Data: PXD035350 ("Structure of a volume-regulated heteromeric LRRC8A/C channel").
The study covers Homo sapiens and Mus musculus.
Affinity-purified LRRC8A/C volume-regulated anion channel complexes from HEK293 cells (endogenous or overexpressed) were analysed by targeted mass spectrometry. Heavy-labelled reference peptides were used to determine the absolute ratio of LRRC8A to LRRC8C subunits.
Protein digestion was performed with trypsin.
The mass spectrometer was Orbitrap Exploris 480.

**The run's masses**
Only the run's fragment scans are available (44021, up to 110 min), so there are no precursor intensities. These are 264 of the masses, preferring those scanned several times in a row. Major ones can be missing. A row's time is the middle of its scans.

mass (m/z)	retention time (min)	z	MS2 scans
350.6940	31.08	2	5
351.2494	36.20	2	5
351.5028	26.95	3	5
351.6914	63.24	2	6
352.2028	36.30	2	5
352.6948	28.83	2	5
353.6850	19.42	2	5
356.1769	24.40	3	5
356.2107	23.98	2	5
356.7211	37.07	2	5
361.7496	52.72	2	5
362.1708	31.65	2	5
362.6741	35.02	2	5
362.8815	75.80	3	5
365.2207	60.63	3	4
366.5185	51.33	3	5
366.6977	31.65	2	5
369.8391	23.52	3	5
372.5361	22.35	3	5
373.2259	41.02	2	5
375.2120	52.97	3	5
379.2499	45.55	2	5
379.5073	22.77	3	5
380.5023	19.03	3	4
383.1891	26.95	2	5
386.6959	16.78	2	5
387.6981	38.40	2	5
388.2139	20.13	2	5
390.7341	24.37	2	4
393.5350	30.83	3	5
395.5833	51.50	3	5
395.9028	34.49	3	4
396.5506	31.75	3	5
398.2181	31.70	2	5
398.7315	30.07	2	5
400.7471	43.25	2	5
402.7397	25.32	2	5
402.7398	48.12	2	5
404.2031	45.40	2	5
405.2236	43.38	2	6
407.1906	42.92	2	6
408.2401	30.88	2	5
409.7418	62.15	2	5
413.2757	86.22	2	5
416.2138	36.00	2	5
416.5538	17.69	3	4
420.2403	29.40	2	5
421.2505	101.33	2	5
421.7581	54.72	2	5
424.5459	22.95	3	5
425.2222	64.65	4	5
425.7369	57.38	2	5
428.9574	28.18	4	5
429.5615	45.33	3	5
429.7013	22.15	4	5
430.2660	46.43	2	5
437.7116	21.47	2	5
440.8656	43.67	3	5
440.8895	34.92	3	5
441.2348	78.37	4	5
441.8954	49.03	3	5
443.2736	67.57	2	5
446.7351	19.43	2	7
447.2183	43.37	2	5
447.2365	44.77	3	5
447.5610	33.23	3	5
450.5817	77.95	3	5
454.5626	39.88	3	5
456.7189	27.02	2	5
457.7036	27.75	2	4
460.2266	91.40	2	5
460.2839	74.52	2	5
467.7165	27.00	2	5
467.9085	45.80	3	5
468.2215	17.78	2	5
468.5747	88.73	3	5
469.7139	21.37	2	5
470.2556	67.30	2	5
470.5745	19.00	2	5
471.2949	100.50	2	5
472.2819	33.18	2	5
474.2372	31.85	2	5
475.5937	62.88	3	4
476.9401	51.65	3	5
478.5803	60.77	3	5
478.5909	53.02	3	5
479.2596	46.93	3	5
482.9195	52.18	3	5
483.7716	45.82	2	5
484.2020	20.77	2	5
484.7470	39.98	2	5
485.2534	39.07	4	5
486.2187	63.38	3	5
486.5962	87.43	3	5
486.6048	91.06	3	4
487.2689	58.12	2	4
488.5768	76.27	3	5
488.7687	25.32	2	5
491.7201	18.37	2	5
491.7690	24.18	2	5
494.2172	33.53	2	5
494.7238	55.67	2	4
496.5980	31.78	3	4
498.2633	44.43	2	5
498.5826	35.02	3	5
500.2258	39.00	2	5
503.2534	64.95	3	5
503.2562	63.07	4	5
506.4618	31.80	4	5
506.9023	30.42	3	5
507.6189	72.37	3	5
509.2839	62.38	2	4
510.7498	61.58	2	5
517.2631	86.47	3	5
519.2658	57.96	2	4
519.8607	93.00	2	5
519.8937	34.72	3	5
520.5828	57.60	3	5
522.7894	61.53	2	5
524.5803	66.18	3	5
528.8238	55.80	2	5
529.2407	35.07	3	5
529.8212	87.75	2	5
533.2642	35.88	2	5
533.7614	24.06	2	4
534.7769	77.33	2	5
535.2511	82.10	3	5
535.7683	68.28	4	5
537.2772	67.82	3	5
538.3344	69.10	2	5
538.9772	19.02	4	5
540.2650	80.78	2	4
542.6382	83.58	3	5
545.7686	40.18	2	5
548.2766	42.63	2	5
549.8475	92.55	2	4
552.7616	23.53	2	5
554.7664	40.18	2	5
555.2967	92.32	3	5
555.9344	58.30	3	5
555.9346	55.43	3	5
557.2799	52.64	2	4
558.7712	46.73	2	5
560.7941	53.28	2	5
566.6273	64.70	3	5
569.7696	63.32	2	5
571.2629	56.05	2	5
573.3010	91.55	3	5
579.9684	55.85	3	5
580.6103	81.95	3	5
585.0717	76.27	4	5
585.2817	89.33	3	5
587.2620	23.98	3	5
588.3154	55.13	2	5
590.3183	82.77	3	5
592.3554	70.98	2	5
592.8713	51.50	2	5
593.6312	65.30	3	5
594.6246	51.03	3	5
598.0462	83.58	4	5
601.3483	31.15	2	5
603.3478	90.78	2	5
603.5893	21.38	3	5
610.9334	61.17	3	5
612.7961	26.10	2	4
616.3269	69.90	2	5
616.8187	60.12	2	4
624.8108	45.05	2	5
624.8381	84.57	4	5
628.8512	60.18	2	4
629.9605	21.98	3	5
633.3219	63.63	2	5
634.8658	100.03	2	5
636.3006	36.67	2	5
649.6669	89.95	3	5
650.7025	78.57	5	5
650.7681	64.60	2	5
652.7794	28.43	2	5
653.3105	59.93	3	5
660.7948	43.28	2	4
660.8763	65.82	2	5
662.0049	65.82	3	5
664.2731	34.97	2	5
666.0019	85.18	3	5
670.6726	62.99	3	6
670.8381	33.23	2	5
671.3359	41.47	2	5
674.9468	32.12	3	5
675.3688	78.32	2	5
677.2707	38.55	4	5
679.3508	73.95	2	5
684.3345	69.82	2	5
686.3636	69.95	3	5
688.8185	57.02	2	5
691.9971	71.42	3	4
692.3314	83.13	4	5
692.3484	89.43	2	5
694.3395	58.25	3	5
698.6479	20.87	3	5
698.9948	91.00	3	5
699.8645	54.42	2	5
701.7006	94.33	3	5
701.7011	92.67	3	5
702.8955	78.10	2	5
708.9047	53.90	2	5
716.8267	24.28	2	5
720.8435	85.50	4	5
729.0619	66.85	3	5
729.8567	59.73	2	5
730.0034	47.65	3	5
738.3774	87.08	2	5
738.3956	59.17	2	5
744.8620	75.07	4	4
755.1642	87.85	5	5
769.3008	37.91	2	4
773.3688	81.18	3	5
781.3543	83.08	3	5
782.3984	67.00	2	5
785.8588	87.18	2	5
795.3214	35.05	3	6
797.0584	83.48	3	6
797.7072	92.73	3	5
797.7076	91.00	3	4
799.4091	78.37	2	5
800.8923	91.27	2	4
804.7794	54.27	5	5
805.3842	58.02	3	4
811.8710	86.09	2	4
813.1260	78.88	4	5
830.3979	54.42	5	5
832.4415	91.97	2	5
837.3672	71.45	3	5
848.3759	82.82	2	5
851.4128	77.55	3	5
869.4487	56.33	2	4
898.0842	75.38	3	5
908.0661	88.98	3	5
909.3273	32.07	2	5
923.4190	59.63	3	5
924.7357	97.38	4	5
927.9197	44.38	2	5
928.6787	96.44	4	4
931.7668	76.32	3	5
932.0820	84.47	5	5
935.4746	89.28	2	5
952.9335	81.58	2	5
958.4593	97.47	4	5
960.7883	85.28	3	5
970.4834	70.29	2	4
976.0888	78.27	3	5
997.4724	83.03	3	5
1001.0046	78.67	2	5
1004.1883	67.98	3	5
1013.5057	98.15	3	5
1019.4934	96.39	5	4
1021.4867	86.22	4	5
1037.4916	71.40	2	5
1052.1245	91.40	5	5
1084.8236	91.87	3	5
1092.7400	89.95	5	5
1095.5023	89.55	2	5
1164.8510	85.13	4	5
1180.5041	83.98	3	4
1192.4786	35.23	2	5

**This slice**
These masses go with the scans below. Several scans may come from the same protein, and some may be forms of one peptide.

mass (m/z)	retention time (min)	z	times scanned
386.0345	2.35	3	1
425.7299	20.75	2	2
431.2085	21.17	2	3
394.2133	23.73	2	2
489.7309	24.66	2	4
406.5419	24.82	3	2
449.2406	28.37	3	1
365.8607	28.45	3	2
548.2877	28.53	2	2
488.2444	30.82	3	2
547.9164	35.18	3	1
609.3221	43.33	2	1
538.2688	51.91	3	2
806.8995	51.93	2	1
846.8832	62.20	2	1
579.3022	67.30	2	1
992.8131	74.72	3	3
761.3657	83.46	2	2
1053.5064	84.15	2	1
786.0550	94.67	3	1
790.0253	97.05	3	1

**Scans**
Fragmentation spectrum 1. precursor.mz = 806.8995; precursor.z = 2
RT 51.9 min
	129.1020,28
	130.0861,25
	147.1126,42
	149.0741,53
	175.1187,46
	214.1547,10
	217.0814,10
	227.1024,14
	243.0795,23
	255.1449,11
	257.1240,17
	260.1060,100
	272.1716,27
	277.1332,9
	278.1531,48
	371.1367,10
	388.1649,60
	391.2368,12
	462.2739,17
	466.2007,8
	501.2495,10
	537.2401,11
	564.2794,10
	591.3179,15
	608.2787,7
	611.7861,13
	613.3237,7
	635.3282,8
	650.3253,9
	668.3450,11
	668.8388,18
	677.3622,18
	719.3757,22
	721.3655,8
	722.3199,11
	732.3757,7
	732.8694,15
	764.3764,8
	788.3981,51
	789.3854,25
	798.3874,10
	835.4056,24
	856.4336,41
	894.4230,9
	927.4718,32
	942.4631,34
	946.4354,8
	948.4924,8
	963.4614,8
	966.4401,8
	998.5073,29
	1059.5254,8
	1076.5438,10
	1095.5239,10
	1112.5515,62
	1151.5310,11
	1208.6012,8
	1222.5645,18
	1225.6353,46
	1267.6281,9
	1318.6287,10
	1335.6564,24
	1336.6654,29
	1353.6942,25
Fragment matches:
129.10,y1-H2O
130.09,y1-NH3
147.11,y1
243.08,b2-NH3
257.12,int(QQ)
260.11,b2
278.15,y2
371.14,b3-NH3
388.16,b3
391.24,y3
462.27,y4
466.20,int(AHQE)
501.25,b4
591.32,y5
611.79,b11 2+
613.32,y11 2+
668.35,y12-H2O 2+
668.84,y12-NH3 2+
719.38,y6
732.38,y13-H2O 2+
732.87,y13-NH3 2+
798.39,precursor-NH3 2+
856.43,y7
894.42,b8
927.47,y8
998.51,y9
1095.52,y10-NH3
1112.55,y10
1151.53,b10
1208.60,y11-NH3
1222.56,b11
1225.64,y11
1318.63,b12-NH3
1335.66,b12
1336.67,y12-NH3
1353.69,y12
Possible sequences:
  MQQLNAAHQEALMK (near certain)
Source protein: Kinetochore protein Nuf2 (NUF2, Q9BZD4)

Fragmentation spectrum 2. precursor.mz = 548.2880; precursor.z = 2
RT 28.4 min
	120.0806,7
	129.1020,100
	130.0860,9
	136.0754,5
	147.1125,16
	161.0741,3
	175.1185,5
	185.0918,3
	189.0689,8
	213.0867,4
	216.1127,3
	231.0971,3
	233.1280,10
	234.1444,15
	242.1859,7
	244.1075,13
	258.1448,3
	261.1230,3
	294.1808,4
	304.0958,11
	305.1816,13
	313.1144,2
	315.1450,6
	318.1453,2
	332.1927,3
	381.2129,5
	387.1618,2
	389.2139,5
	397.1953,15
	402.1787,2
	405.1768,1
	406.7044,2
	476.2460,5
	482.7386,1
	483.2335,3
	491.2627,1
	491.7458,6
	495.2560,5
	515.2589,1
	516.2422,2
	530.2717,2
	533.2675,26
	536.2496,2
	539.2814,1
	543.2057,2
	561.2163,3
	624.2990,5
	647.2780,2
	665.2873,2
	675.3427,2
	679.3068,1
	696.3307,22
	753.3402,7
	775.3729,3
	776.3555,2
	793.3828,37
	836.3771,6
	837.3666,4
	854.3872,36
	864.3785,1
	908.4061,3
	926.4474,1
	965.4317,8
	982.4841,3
Fragment matches:
120.08,F immonium
129.10,y1-H2O
130.09,y1-NH3
147.11,y1
242.19,b2
294.18,y2
381.21,y3
482.74,y8-H2O 2+
483.23,y8-NH3 2+
491.75,y8 2+
495.26,y4
539.28,precursor-H2O 2+
624.30,y5
753.34,y6
836.38,y7-H2O
837.37,y7-NH3
854.39,y7
982.48,y8
Possible sequences:
  LKTEENSFK (near certain)
Source protein: Kinetochore protein Nuf2 (NUF2, Q9BZD4)

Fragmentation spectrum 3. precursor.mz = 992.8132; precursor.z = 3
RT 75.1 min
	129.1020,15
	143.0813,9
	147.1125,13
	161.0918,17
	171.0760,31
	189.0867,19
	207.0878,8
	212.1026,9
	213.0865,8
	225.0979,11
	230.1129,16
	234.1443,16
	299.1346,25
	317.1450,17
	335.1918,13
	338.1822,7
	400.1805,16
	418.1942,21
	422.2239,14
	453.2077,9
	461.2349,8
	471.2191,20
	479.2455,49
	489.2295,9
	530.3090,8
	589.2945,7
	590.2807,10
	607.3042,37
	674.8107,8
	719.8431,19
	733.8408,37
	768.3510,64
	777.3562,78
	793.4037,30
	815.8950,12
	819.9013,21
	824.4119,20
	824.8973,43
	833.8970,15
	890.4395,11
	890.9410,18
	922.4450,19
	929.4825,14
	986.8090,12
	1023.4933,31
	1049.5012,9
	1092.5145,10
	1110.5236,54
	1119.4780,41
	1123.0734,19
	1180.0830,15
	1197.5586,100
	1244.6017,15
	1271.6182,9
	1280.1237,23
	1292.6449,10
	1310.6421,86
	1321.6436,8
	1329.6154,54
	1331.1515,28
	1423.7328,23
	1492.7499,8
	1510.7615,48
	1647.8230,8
Fragment matches:
129.10,y1-H2O
147.11,y1
161.09,a2
171.08,b2-H2O
189.09,b2
207.09,int(HS-H2O)
212.10,int(TQ-H2O)
225.10,int(HS)
230.11,int(TQ)
234.14,y2
299.13,b3-H2O
317.15,b3
335.19,y3
338.18,int(LHS)
400.18,b4-H2O
418.19,b4
422.22,y4
461.23,y5-H2O
471.22,b5-H2O
479.25,y5
489.23,b5
589.29,y6-H2O
590.28,y6-NH3
607.30,y6
733.84,b13 2+
768.35,b14-H2O 2+
777.36,b14 2+
793.40,y8
815.90,y16-NH3 2+
824.41,y16 2+
824.90,b15-H2O 2+
833.90,b15 2+
890.44,b16 2+
890.94,b16 2+ 13C
922.45,y9
929.48,y18 2+
986.81,precursor-H2O 3+
1023.49,y10
1092.51,b20 2+
1110.52,y11
1119.48,b10
1180.08,y22 2+
1197.56,y12
1244.60,y23 2+
1271.62,y24-NH3 2+
1280.12,y24 2+
1310.64,y13
1329.62,b12
1423.73,y14
1492.75,y15-H2O
1510.76,y15
1647.82,y16
Possible sequences:
  STQTAEDKEEPLHSIISSTESVQGSTSK (near certain)
Source protein: Heat shock protein 75 kDa, mitochondrial (TRAP1, Q12931)

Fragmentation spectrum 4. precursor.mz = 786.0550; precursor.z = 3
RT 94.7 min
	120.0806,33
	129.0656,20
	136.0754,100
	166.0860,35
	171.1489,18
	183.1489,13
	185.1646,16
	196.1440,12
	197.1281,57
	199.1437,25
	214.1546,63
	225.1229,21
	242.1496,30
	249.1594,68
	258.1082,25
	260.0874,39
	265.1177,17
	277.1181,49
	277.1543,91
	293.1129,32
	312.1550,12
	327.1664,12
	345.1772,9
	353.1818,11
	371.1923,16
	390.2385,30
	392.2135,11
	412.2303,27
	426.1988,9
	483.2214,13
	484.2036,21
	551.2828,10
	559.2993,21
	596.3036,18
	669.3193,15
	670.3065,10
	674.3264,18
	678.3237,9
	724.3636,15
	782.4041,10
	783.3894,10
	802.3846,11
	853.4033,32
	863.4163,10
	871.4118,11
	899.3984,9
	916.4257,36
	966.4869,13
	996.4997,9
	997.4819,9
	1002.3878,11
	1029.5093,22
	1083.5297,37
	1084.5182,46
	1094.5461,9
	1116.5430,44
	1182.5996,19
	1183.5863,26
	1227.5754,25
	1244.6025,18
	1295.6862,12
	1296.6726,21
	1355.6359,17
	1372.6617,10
Fragment matches:
120.08,F immonium
214.15,a2
225.12,b2-NH3
242.15,b2
260.09,int(SDG)
312.16,b3-NH3
353.18,int(IQE-H2O)
371.19,int(IQE)
412.23,y3
426.20,b4-H2O
483.22,b5-H2O
484.20,b5-NH3
559.30,y4
596.30,b6-H2O
674.33,y5
678.32,y11-NH3 2+
724.36,b7-H2O
802.38,y6
853.40,b8-H2O
863.42,y14-NH3 2+
871.41,b8
899.40,y7-NH3
916.43,y7
966.49,b9-H2O
1029.51,y8
1094.55,b10-H2O
1116.54,y9
1227.58,y10-NH3
1244.60,y10
1355.64,y11-NH3
1372.66,y11
Possible sequences:
  QLSDGIQELQQSLNQDFHQK (near certain)
Source protein: Kinetochore protein Nuf2 (NUF2, Q9BZD4)

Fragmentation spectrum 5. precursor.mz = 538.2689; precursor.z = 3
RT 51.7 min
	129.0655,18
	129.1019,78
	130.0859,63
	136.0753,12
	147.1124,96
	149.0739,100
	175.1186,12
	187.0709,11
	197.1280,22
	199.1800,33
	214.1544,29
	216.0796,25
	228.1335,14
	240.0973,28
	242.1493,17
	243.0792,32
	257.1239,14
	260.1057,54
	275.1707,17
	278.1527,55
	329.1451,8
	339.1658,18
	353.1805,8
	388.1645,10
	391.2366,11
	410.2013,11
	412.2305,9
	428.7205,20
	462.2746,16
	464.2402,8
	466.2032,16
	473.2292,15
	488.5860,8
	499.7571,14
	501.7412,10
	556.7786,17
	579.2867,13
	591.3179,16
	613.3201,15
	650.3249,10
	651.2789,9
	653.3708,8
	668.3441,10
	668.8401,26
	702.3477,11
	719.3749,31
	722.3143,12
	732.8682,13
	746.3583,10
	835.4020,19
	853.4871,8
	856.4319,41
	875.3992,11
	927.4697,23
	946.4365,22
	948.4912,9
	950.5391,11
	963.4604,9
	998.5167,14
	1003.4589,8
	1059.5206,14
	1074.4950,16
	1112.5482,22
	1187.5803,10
The same neutral mass as scan 1, in a different charge state and at about the same time. Shared peaks include scan 1's y3, y4, y5, y6, y7, y8, y10 and y11 2+.
Fragment matches:
129.10,y1-H2O
130.09,y1-NH3
147.11,y1
214.15,int(QL-CO)
228.13,int(LN)
242.15,int(QL)
243.08,b2-NH3
257.12,int(QQ)
260.11,b2
278.15,y2
329.15,int(QEA)
388.16,b3
391.24,y3
428.72,y7 2+
462.27,y4
464.24,y8 2+
466.20,int(AHQE)
499.76,y9 2+
556.78,y10 2+
591.32,y5
613.32,y11 2+
668.34,y12-H2O 2+
668.84,y12-NH3 2+
702.35,y6-NH3
719.37,y6
732.87,y13-NH3 2+
856.43,y7
927.47,y8
1112.55,y10
Possible sequences:
  MQQLNAAHQEALMK (near certain)
Source protein: Kinetochore protein Nuf2 (NUF2, Q9BZD4)

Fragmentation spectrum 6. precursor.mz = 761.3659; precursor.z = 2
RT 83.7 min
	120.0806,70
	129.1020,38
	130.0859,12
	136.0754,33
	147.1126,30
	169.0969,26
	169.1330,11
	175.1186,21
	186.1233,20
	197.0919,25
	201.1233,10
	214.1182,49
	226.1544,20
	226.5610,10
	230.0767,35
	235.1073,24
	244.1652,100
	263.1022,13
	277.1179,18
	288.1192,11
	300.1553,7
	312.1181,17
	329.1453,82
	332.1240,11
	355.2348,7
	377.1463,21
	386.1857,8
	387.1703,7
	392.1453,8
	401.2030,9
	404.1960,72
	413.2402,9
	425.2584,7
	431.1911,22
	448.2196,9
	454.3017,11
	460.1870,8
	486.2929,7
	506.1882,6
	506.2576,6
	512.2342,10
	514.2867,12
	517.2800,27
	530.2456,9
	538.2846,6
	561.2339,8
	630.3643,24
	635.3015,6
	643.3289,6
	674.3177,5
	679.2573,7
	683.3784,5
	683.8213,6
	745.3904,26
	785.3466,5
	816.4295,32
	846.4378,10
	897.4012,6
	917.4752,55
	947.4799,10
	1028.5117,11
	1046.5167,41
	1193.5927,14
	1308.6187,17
Fragment matches:
120.08,F immonium
129.10,y1-H2O
130.09,y1-NH3
147.11,y1
186.12,a2
197.09,b2-NH3
214.12,b2
226.15,y2-H2O
230.08,int(ND)
235.11,int(DF-CO)
244.17,y2
263.10,int(DF)
277.12,int(FE)
288.12,int(TAD)
300.16,int(ADI)
312.12,b3-NH3
329.15,b3
377.15,int(NDF)
386.19,y3-H2O
387.17,y3-NH3
392.15,int(DFE)
401.20,int(TADI)
404.20,y3
413.24,int(ADIL)
506.19,int(NDFE)
517.28,y4
630.36,y5
745.39,y6
816.43,y7
917.48,y8
1028.51,y9-H2O
1046.52,y9
1193.59,y10
1308.62,y11
Possible sequences:
  VNDFETADILC(+57.02)PK (near certain)
Source protein: Kinetochore protein Nuf2 (NUF2, Q9BZD4)

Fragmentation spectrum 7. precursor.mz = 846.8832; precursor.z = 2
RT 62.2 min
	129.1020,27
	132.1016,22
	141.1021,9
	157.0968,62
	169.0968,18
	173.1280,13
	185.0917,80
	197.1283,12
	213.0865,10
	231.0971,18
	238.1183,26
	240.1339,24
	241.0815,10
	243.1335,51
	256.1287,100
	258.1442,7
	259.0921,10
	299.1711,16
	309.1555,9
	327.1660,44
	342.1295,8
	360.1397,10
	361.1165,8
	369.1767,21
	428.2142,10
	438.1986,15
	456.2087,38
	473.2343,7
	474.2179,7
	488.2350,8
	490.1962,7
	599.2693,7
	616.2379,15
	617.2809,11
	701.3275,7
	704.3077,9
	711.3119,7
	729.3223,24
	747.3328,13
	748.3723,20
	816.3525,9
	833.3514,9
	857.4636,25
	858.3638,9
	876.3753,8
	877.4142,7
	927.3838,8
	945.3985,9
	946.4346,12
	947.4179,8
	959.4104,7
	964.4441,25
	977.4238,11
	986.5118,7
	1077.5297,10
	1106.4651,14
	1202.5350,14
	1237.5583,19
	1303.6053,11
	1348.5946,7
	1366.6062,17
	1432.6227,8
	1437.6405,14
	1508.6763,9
Fragment matches:
132.10,y1
141.10,int(PA-CO)
157.10,a2
169.10,int(PA)
185.09,b2
213.09,int(ET-H2O)
231.10,int(ET)
238.12,b3-H2O
240.13,int(PAA)
241.08,int(EE-H2O)
243.13,y2-H2O
256.13,b3
258.14,int(EK)
259.09,int(EE)
299.17,a4
309.16,b4-H2O
327.17,b4
342.13,int(ETE-H2O)
360.14,int(ETE)
361.12,int(AEC(+57.02))
369.18,int(PAAE)
428.21,a5
438.20,b5-H2O
456.21,b5
474.22,y8-NH3 2+
488.24,int(EKET)
490.20,int(EC(+57.02)LS)
616.24,b6
701.33,a7
711.31,b7-H2O
729.32,b7
748.37,y6
816.35,b8
877.41,y7
927.38,b9-H2O
945.40,b9
946.43,y8-H2O
947.42,y8-NH3
964.44,y8
1077.53,y9
1202.54,b11
1237.56,y10
1348.59,y11-H2O
1366.61,y11
1432.62,b13
1437.64,y12
1508.68,y13
Possible sequences:
  SPAAEC(+57.02)LSEKETEEL (near certain)
Source protein: Heat shock protein 75 kDa, mitochondrial (TRAP1, Q12931)

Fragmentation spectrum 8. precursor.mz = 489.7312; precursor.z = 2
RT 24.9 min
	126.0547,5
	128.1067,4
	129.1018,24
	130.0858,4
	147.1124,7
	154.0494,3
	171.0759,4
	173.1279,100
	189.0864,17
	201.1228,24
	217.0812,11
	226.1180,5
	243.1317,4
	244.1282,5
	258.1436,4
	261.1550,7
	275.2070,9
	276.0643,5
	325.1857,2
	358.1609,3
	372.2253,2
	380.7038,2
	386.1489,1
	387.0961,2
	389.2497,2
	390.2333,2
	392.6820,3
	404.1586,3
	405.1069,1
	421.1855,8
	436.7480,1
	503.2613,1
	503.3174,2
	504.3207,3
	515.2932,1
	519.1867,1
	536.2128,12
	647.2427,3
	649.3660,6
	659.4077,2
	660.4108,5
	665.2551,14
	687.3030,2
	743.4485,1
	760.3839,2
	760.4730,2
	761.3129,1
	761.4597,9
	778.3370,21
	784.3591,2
Fragment matches:
129.10,y1-H2O
130.09,y1-NH3
147.11,y1
173.13,a2
201.12,b2
243.13,int(IE)
244.13,y2-NH3
261.16,y2
276.06,int(DC(+57.02))
358.16,int(IED)
387.10,int(EDC(+57.02)-H2O)
404.16,y3-NH3
405.11,int(EDC(+57.02))
421.19,y3
519.19,y4-NH3
536.21,y4
647.24,y5-H2O
665.26,y5
761.31,y6-NH3
778.34,y6
Possible sequences:
  TVIEDC(+57.02)NK (near certain)
Source protein: Kinetochore protein Nuf2 (NUF2, Q9BZD4)

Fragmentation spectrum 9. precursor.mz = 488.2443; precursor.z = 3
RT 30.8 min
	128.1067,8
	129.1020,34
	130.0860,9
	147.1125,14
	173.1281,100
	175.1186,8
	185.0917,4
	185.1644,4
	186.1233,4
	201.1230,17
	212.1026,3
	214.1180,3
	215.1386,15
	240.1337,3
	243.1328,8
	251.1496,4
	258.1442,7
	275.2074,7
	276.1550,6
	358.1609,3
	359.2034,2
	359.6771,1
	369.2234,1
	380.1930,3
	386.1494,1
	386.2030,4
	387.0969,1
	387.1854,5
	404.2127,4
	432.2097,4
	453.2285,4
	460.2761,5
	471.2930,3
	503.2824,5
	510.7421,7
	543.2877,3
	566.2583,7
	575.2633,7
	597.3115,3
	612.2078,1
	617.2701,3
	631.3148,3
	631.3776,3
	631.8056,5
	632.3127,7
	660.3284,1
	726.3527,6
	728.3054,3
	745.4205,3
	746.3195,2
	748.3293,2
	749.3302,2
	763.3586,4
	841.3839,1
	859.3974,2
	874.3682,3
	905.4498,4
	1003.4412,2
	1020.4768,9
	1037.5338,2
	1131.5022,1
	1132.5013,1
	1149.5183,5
Against scan 8, the neutral mass is about 484.26 Da heavier. Recurring here: scan 8's b2 and y1. Shifted by that mass: that scan's y2 to 745.42 (y6 here), y3 to 905.45 (y7 here), y4 to 1020.48 (y8 here), y5 to 1149.52 (y9 here).
Fragment matches:
129.10,y1-H2O
130.09,y1-NH3
147.11,y1
173.13,a2
201.12,b2
215.14,int(IE-CO)
243.13,int(IE)
258.14,y2-H2O
276.16,y2
358.16,int(IED)
386.20,y3-H2O
387.19,y3-NH3
404.21,y3
453.23,y7 2+
503.28,y4
510.74,y8 2+
566.26,y9-H2O 2+
575.26,y9 2+
631.38,y5
631.81,y10 2+
745.42,y6
905.45,y7
1003.44,y8-NH3
1020.48,y8
1131.50,y9-H2O
1132.50,y9-NH3
1149.52,y9
Possible sequences:
  TVIEDC(+57.02)NKVQEK (near certain)
Source protein: Kinetochore protein Nuf2 (NUF2, Q9BZD4)

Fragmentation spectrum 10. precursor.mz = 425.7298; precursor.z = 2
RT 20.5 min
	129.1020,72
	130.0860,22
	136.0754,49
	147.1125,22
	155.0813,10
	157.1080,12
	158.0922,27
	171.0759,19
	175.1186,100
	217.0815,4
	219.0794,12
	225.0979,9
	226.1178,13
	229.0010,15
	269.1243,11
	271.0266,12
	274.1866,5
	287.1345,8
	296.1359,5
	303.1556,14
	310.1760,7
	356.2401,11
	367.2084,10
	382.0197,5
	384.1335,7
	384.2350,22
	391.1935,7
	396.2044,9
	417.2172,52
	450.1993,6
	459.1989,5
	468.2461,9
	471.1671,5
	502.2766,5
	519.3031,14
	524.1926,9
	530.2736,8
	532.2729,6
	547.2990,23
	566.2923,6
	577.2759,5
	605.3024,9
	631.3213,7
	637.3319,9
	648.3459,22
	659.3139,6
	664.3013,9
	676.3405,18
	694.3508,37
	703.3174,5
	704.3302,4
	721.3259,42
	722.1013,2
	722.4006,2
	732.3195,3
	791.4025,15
Fragment matches:
136.08,Y immonium
157.11,y1-H2O
158.09,y1-NH3
175.12,y1
287.13,y2-NH3
356.24,a4
367.21,b4-NH3
384.24,b4
417.22,precursor-NH3 2+
450.20,y3-NH3
519.30,a5
530.27,b5-NH3
547.30,b5
566.29,y4
637.33,y5
648.35,a6
659.31,b6-NH3
676.34,b6
694.35,y6
Possible sequences:
  RGAVYER (near certain)
Source protein: Kinetochore protein Nuf2 (NUF2, Q9BZD4)
Likely also present: DMHSAYK, 2+, precursor 426.19. Ions: y1 147.11, y2 310.18, b3 384.13, y4 468.25, b4 471.17, y5 605.30

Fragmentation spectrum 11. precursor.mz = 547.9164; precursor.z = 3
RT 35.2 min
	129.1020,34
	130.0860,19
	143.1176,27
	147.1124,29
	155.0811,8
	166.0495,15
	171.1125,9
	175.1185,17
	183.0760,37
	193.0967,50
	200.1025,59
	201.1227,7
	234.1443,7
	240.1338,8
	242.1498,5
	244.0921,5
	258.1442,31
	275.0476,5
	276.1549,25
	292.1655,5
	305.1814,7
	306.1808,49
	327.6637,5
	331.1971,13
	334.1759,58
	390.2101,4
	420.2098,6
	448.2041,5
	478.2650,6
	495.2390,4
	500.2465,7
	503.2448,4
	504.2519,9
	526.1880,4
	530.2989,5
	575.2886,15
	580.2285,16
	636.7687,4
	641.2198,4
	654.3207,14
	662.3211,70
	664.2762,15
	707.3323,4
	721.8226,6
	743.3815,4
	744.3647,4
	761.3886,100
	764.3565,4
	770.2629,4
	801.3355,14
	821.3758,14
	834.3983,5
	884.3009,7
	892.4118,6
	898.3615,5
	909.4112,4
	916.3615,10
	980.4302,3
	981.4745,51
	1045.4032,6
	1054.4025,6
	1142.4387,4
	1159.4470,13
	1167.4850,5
Fragment matches:
129.10,y1-H2O
130.09,y1-NH3
147.11,y1
183.08,b2-NH3
200.10,b2
258.14,y2-H2O
276.15,y2
448.20,y4
580.23,y10 2+
636.77,y11 2+
664.28,y6
721.82,y13 2+
801.34,y7
916.36,y8
1045.40,y9
1159.45,y10
Possible sequences:
  AQLGINEDHSEGDEK (near certain)
Source protein: Cytospin-A (SPECC1L, Q69YQ0)
Likely also present: KDQQPGPAGGGGDFPSK, 3+, precursor 548.26. Ions: y2 234.14, y3 331.20, y4 478.27, b4 500.25, b6 654.32, y7 707.33, y8 764.36, y9 821.38, y10 892.41

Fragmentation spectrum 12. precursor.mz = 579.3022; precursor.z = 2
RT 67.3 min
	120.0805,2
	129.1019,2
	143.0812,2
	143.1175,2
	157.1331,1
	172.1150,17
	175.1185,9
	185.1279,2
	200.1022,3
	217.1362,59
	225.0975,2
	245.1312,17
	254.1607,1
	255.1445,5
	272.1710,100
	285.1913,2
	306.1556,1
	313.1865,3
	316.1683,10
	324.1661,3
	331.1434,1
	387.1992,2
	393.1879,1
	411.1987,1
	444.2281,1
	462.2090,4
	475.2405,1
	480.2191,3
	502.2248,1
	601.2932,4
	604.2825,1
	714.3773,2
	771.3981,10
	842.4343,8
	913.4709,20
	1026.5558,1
Fragment matches:
143.08,int(AA)
157.13,int(IA-CO)
175.12,y1
185.13,int(IA)
200.10,int(AAG)
217.14,a2
245.13,b2
254.16,y2-H2O
255.14,y2-NH3
272.17,y2
313.19,int(IAAG)
316.17,b3
444.23,b5
502.22,y4
601.29,y5
714.38,y6
771.40,b8
842.43,y8
913.47,y9
1026.56,y10
Possible sequences:
  MIAAGLVDDPR (near certain)
Source protein: Heat shock protein 75 kDa, mitochondrial (TRAP1, Q12931)

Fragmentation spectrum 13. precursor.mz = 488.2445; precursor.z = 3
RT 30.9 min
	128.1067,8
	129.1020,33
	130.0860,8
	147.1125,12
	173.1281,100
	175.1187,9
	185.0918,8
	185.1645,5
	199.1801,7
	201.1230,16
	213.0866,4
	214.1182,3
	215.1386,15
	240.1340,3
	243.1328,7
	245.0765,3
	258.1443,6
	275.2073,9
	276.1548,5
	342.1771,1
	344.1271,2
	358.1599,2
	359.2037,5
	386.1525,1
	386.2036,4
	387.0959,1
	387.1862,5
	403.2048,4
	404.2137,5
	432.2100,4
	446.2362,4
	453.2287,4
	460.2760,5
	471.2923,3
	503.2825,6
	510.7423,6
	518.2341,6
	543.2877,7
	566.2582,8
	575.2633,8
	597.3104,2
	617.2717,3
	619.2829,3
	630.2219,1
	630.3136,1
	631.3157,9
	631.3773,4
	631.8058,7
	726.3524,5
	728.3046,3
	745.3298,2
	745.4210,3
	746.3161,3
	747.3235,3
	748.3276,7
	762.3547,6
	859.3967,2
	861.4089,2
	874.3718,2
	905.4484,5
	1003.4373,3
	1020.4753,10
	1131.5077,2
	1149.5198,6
The same precursor as scan 9 and at about the same time. Recurring here: that scan's y6, y7, y7 2+, y8, y8 2+, y9, y9 2+ and y10 2+.
Fragment matches:
129.10,y1-H2O
130.09,y1-NH3
147.11,y1
173.13,a2
201.12,b2
215.14,int(IE-CO)
243.13,int(IE)
245.08,int(ED)
258.14,y2-H2O
276.15,y2
358.16,int(IED)
386.20,y3-H2O
387.19,y3-NH3
404.21,y3
453.23,y7 2+
503.28,y4
510.74,y8 2+
566.26,y9-H2O 2+
575.26,y9 2+
631.38,y5
631.81,y10 2+
745.42,y6
905.45,y7
1020.48,y8
1131.51,y9-H2O
1149.52,y9
Possible sequences:
  TVIEDC(+57.02)NKVQEK (near certain)
Source protein: Kinetochore protein Nuf2 (NUF2, Q9BZD4)
Likely also present: DPMIDNNR, 2+, precursor 487.72. Ions: y1 175.12, b2 213.09, b3 344.13, y3 403.20, y4 518.23, y5 631.32, y6 762.35

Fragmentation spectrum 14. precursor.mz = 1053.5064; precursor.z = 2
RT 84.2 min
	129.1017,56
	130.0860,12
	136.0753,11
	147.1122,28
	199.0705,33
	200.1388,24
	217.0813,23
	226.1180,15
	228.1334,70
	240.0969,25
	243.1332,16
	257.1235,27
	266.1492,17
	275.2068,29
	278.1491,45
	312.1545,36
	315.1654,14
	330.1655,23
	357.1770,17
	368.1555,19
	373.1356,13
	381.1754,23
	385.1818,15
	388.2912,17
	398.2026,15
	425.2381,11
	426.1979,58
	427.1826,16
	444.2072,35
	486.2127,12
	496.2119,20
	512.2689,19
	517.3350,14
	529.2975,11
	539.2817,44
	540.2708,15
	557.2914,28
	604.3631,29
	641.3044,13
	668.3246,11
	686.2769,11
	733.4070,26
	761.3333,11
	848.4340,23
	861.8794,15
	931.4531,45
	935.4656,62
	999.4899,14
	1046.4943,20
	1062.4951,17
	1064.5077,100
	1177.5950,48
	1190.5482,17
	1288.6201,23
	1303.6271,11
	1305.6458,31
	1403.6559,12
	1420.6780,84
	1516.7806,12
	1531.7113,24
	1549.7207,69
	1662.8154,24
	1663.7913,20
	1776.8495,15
Fragment matches:
129.10,y1-H2O
130.09,y1-NH3
147.11,y1
199.07,b2-H2O
200.14,int(LN-CO)
217.08,b2
228.13,int(LN)
243.13,int(LE)
275.21,y2
312.15,b3-H2O
315.17,int(SLN)
330.17,b3
357.18,int(NLE)
373.14,int(EDQ)
388.29,y3
426.20,b4-H2O
427.18,b4-NH3
444.21,b4
517.34,y4
529.30,a5
539.28,b5-H2O
540.27,b5-NH3
557.29,b5
604.36,y5
668.32,b6-H2O
733.41,y6
848.43,y7
935.47,y8
1046.49,y9-H2O
1064.51,y9
1177.60,y10
1288.62,y11-NH3
1305.65,y11
1403.66,y12-NH3
1420.68,y12
1531.71,y13-H2O
1549.72,y13
1662.82,y14
1776.85,y15
Possible sequences:
  ESLNLEDQIESDESELKK (near certain)
Source protein: Kinetochore protein Nuf2 (NUF2, Q9BZD4)

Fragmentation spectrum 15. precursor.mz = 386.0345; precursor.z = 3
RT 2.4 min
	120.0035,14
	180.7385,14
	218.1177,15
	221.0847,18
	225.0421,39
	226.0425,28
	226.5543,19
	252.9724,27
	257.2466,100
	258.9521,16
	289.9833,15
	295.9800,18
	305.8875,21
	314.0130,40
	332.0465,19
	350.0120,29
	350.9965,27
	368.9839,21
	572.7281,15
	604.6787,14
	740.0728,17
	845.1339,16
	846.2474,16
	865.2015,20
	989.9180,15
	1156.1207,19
Fragment matches: no ion series assigned
Possible sequences: no confident match

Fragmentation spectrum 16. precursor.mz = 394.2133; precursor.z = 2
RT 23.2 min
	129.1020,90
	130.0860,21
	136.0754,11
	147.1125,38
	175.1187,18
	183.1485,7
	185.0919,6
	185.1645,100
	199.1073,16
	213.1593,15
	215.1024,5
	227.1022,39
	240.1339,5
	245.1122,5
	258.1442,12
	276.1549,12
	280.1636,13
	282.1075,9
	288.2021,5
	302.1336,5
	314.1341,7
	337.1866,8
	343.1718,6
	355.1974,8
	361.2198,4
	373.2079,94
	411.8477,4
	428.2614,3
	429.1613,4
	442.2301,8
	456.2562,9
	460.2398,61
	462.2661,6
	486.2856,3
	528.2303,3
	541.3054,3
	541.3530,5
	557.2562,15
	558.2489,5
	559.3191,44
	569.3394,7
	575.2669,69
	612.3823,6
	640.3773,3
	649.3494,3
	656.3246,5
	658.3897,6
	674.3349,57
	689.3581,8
Fragment matches:
129.10,y1-H2O
130.09,y1-NH3
147.11,y1
185.09,int(SP)
185.16,a2
199.11,int(PE-CO)
213.16,b2
215.10,int(VD)
227.10,int(PE)
258.14,y2-H2O
276.15,y2
302.13,int(VDS)
314.13,int(SPE)
355.20,y3-H2O
373.21,y3
429.16,int(DSPE)
442.23,y4-H2O
460.24,y4
557.26,y5-H2O
575.27,y5
656.32,y6-H2O
674.33,y6
Possible sequences:
  IVDSPEK (near certain)
Source protein: Kinetochore protein Nuf2 (NUF2, Q9BZD4)

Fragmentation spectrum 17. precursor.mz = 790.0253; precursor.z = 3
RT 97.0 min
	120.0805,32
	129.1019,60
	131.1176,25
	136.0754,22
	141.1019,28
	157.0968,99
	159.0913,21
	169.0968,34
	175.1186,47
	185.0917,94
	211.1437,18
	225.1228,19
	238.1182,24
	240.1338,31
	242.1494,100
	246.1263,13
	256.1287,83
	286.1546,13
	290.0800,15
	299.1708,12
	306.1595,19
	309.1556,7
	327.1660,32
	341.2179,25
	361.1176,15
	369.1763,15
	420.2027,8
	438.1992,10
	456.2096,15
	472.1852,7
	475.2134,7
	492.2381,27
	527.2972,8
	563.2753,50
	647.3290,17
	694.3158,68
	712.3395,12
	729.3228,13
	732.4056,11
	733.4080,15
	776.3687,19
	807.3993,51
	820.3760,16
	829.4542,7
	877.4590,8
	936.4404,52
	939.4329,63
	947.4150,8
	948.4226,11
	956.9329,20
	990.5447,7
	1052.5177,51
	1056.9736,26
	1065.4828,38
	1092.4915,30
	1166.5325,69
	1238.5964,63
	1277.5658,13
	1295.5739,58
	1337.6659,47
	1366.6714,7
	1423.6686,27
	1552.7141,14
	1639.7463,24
Against scan 7, this peptide measures about 675.30 Da heavier. Recurring here: that scan's b2, b3, b4, b5 and b7. Shifted by that mass: that scan's y1 to 807.40 (y6 here), y6 to 1423.67 (y11 here), y7 to 1552.71 (y12 here), y8 to 1639.75 (y13 here).
Fragment matches:
141.10,int(PA-CO)
157.10,a2
159.09,W immonium
169.10,int(PA)
175.12,y1
185.09,b2
238.12,b3-H2O
240.13,int(PAA)
256.13,b3
290.08,int(EC(+57.02))
299.17,a4
306.16,y2
309.16,b4-H2O
327.17,b4
361.12,int(AEC(+57.02))
369.18,int(PAAE)
438.20,b5-H2O
456.21,b5
475.21,y3-NH3
492.24,y3
563.28,y4
694.32,y5
712.34,y11 2+
729.32,b7
807.40,y6
820.38,y13 2+
936.44,y7
948.42,y15-NH3 2+
956.93,y15 2+
1056.97,y17 2+
1065.48,y8
1092.49,y18 2+
1166.53,y9
1277.57,y10-H2O
1295.57,y10
1423.67,y11
1552.71,y12
1639.75,y13
Possible sequences:
  SPAAEC(+57.02)LSEKETEELMAWMR (near certain)
Source protein: Heat shock protein 75 kDa, mitochondrial (TRAP1, Q12931)

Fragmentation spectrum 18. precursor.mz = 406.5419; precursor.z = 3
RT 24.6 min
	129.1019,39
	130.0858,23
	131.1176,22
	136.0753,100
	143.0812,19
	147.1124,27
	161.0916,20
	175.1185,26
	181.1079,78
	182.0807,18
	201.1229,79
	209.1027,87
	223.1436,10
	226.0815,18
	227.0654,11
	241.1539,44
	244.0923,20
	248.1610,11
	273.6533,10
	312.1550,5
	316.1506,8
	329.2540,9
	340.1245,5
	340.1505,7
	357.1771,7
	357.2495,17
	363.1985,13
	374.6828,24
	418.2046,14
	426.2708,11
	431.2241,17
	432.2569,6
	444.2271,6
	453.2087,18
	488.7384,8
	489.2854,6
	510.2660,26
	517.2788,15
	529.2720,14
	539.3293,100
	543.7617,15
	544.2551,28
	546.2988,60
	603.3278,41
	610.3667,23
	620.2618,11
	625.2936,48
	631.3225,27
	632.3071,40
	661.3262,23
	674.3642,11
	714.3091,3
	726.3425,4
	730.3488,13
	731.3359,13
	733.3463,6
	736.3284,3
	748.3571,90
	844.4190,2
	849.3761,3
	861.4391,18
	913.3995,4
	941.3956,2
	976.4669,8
Fragment matches:
129.10,y1-H2O
130.09,y1-NH3
147.11,y1
273.65,y4 2+
316.15,int(DLS)
340.15,b3-NH3
357.18,b3
374.68,y6 2+
431.22,y7 2+
432.26,y3
488.74,y8 2+
529.27,y4-NH3
543.76,y9-H2O 2+
544.26,y9-NH3 2+
546.30,y4
661.33,y5
730.35,y6-H2O
731.34,y6-NH3
748.36,y6
844.42,y7-NH3
861.44,y7
976.47,y8
Possible sequences:
  IQDLSDNREK (near certain)
Source protein: Kinetochore protein Nuf2 (NUF2, Q9BZD4)

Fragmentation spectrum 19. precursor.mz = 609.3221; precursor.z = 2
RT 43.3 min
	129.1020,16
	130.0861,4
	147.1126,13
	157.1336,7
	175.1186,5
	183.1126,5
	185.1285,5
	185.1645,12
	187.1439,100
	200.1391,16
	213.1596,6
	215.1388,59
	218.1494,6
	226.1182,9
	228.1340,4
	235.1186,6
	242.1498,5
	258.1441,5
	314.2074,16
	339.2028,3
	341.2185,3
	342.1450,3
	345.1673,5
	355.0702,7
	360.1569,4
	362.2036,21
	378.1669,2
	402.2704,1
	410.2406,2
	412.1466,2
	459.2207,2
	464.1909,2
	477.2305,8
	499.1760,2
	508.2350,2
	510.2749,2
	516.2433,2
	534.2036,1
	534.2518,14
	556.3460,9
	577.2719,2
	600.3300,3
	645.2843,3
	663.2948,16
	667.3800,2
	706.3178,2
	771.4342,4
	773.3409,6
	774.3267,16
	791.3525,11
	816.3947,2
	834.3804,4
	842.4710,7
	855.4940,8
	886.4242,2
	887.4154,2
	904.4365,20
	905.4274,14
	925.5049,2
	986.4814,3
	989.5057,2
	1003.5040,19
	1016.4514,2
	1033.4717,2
Fragment matches:
129.10,y1-H2O
130.09,y1-NH3
147.11,y1
185.16,int(IV-CO)
187.14,a2
213.16,int(IV)
215.14,b2
242.15,int(LQ)
258.14,y2-NH3
314.21,b3
341.22,int(VLQ)
362.20,y3
459.22,y4-H2O
477.23,y4
516.24,y5-H2O
534.25,y5
645.28,y6-H2O
663.29,y6
773.34,y7-H2O
774.33,y7-NH3
791.35,y7
886.42,y8-H2O
887.42,y8-NH3
904.44,y8
986.48,y9-NH3
1003.50,y9
Possible sequences:
  TIVLQEGN(+0.98)SQK (near certain)
Source protein: Kinetochore protein Nuf2 (NUF2, Q9BZD4)

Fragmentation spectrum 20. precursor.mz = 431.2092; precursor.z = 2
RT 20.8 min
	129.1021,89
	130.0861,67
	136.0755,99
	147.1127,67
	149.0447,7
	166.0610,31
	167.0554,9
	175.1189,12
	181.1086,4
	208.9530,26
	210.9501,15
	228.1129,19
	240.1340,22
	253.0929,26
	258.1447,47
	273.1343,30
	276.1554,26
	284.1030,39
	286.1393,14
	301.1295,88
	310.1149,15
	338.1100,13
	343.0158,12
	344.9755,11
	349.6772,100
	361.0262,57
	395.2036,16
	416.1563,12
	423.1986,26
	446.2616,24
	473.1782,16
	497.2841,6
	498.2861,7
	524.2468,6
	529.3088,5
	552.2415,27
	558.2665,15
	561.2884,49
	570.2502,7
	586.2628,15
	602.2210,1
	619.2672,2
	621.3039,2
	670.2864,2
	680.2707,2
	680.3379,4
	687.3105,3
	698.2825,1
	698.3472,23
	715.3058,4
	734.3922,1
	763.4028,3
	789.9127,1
Fragment matches:
129.10,y1-H2O
130.09,y1-NH3
136.08,Y immonium
147.11,y1
253.09,int(HD)
258.14,y2-H2O
273.13,a2
276.16,y2
286.14,int(DGI)
301.13,b2
310.11,int(HDG)
349.68,y6 2+
416.16,b3
423.20,int(HDGI)
446.26,y4
473.18,b4
558.27,a5
561.29,y5
586.26,b5
680.34,y6-H2O
687.31,a6
698.35,y6
715.31,b6
Possible sequences:
  YHDGIEK (near certain)
Source protein: Kinetochore protein Nuf2 (NUF2, Q9BZD4)

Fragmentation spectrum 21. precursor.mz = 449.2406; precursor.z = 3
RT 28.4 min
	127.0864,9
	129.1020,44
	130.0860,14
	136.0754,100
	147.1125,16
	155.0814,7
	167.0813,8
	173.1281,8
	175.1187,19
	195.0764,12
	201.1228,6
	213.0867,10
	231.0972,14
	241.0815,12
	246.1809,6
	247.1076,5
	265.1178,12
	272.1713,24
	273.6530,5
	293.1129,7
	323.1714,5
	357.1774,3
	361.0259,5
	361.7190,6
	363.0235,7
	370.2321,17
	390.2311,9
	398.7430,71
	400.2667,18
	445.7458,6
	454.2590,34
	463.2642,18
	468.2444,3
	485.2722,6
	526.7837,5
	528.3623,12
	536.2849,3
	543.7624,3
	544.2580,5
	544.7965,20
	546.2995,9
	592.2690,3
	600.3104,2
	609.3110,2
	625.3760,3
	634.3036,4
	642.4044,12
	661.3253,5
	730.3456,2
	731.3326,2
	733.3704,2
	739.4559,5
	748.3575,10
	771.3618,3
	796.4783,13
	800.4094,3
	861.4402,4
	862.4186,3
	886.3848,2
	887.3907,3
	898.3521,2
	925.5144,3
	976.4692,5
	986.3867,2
Relative to scan 18, the neutral mass is about 128.10 Da heavier. Recurring here: scan 18's y1, y4, y4 2+, y5, y6, y7 and y8. Shifted by that mass: scan 18's b3 to 485.27 (b4 here).
Fragment matches:
129.10,y1-H2O
130.09,y1-NH3
147.11,y1
273.65,y4 2+
468.24,b4-NH3
485.27,b4
543.76,y9-H2O 2+
544.26,y9-NH3 2+
546.30,y4
609.31,y10 2+
661.33,y5
730.35,y6-H2O
731.33,y6-NH3
748.36,y6
800.41,b7
861.44,y7
976.47,y8
Possible sequences:
  KIQDLSDNREK (very likely)
Source protein: Kinetochore protein Nuf2 (NUF2, Q9BZD4)
Likely also present: EEYEGPNKKPR, 3+, precursor 449.56. Ions: y1 175.12, y2 272.17, y3 400.27, y4 528.36, y5 642.40, y6 739.46, y7 796.48, y8 925.51

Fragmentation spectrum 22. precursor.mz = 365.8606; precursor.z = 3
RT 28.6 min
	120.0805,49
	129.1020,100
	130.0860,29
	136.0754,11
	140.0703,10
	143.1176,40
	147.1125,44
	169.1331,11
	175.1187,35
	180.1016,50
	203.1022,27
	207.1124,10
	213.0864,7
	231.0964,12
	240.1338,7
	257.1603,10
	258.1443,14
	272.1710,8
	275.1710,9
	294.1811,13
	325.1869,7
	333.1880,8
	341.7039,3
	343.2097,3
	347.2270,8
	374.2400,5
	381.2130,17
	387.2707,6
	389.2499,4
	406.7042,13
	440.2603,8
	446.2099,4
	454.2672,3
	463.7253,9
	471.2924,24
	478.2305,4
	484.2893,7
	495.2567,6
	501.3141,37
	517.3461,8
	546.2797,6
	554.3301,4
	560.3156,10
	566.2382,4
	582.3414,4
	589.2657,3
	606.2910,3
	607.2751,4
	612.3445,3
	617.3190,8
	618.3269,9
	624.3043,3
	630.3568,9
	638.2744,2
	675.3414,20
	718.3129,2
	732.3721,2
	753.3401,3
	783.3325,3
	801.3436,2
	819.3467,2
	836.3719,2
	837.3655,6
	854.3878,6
The same neutral mass as scan 2, in a different charge state and at about the same time. The peaks in common include scan 2's y1, y2, y3, y4, y5, y6 and y7.
Fragment matches:
120.08,F immonium
129.10,y1-H2O
130.09,y1-NH3
147.11,y1
294.18,y2
381.21,y3
454.27,b4-H2O
478.23,y4-NH3
495.26,y4
606.29,y5-H2O
607.28,y5-NH3
624.30,y5
753.34,y6
836.37,y7-H2O
837.37,y7-NH3
854.39,y7
Possible sequences:
  LKTEENSFK (near certain)
Source protein: Kinetochore protein Nuf2 (NUF2, Q9BZD4)

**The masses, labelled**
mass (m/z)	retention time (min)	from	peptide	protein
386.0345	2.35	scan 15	unassigned	-
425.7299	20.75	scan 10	RGAVYER	NUF2
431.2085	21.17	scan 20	YHDGIEK	NUF2
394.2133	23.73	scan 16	IVDSPEK	NUF2
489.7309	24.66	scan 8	TVIEDC(+57.02)NK	NUF2
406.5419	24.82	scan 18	IQDLSDNREK	NUF2
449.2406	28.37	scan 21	KIQDLSDNREK	NUF2
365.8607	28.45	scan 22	LKTEENSFK	NUF2
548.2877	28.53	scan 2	LKTEENSFK	NUF2
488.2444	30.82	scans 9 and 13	TVIEDC(+57.02)NKVQEK	NUF2
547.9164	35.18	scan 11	AQLGINEDHSEGDEK	SPECC1L
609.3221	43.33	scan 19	TIVLQEGN(+0.98)SQK	NUF2
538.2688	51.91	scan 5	MQQLNAAHQEALMK	NUF2
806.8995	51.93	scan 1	MQQLNAAHQEALMK	NUF2
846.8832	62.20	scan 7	SPAAEC(+57.02)LSEKETEEL	TRAP1
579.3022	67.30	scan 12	MIAAGLVDDPR	TRAP1
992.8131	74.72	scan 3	STQTAEDKEEPLHSIISSTESVQGSTSK	TRAP1
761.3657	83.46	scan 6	VNDFETADILC(+57.02)PK	NUF2
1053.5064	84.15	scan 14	ESLNLEDQIESDESELKK	NUF2
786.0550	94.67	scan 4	QLSDGIQELQQSLNQDFHQK	NUF2
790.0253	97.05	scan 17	SPAAEC(+57.02)LSEKETEELMAWMR	TRAP1

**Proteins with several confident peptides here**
- Scans 1, 2, 4, 5, 6, 8, 9, 10, 13, 14, 16, 18, 19, 20, 21 and 22: 13 peptides of Kinetochore protein Nuf2 (NUF2, Q9BZD4). These scans cover residues 101-113, 152-165, 182-212, 244-250, 299-309, 316-342, 372-390 and 433-439 of its 464 residues.
- Scans 3, 7, 12 and 17: 4 peptides of Heat shock protein 75 kDa, mitochondrial (TRAP1, Q12931). These scans cover residues 60-87, 568-587 and 677-687 of its 704 residues.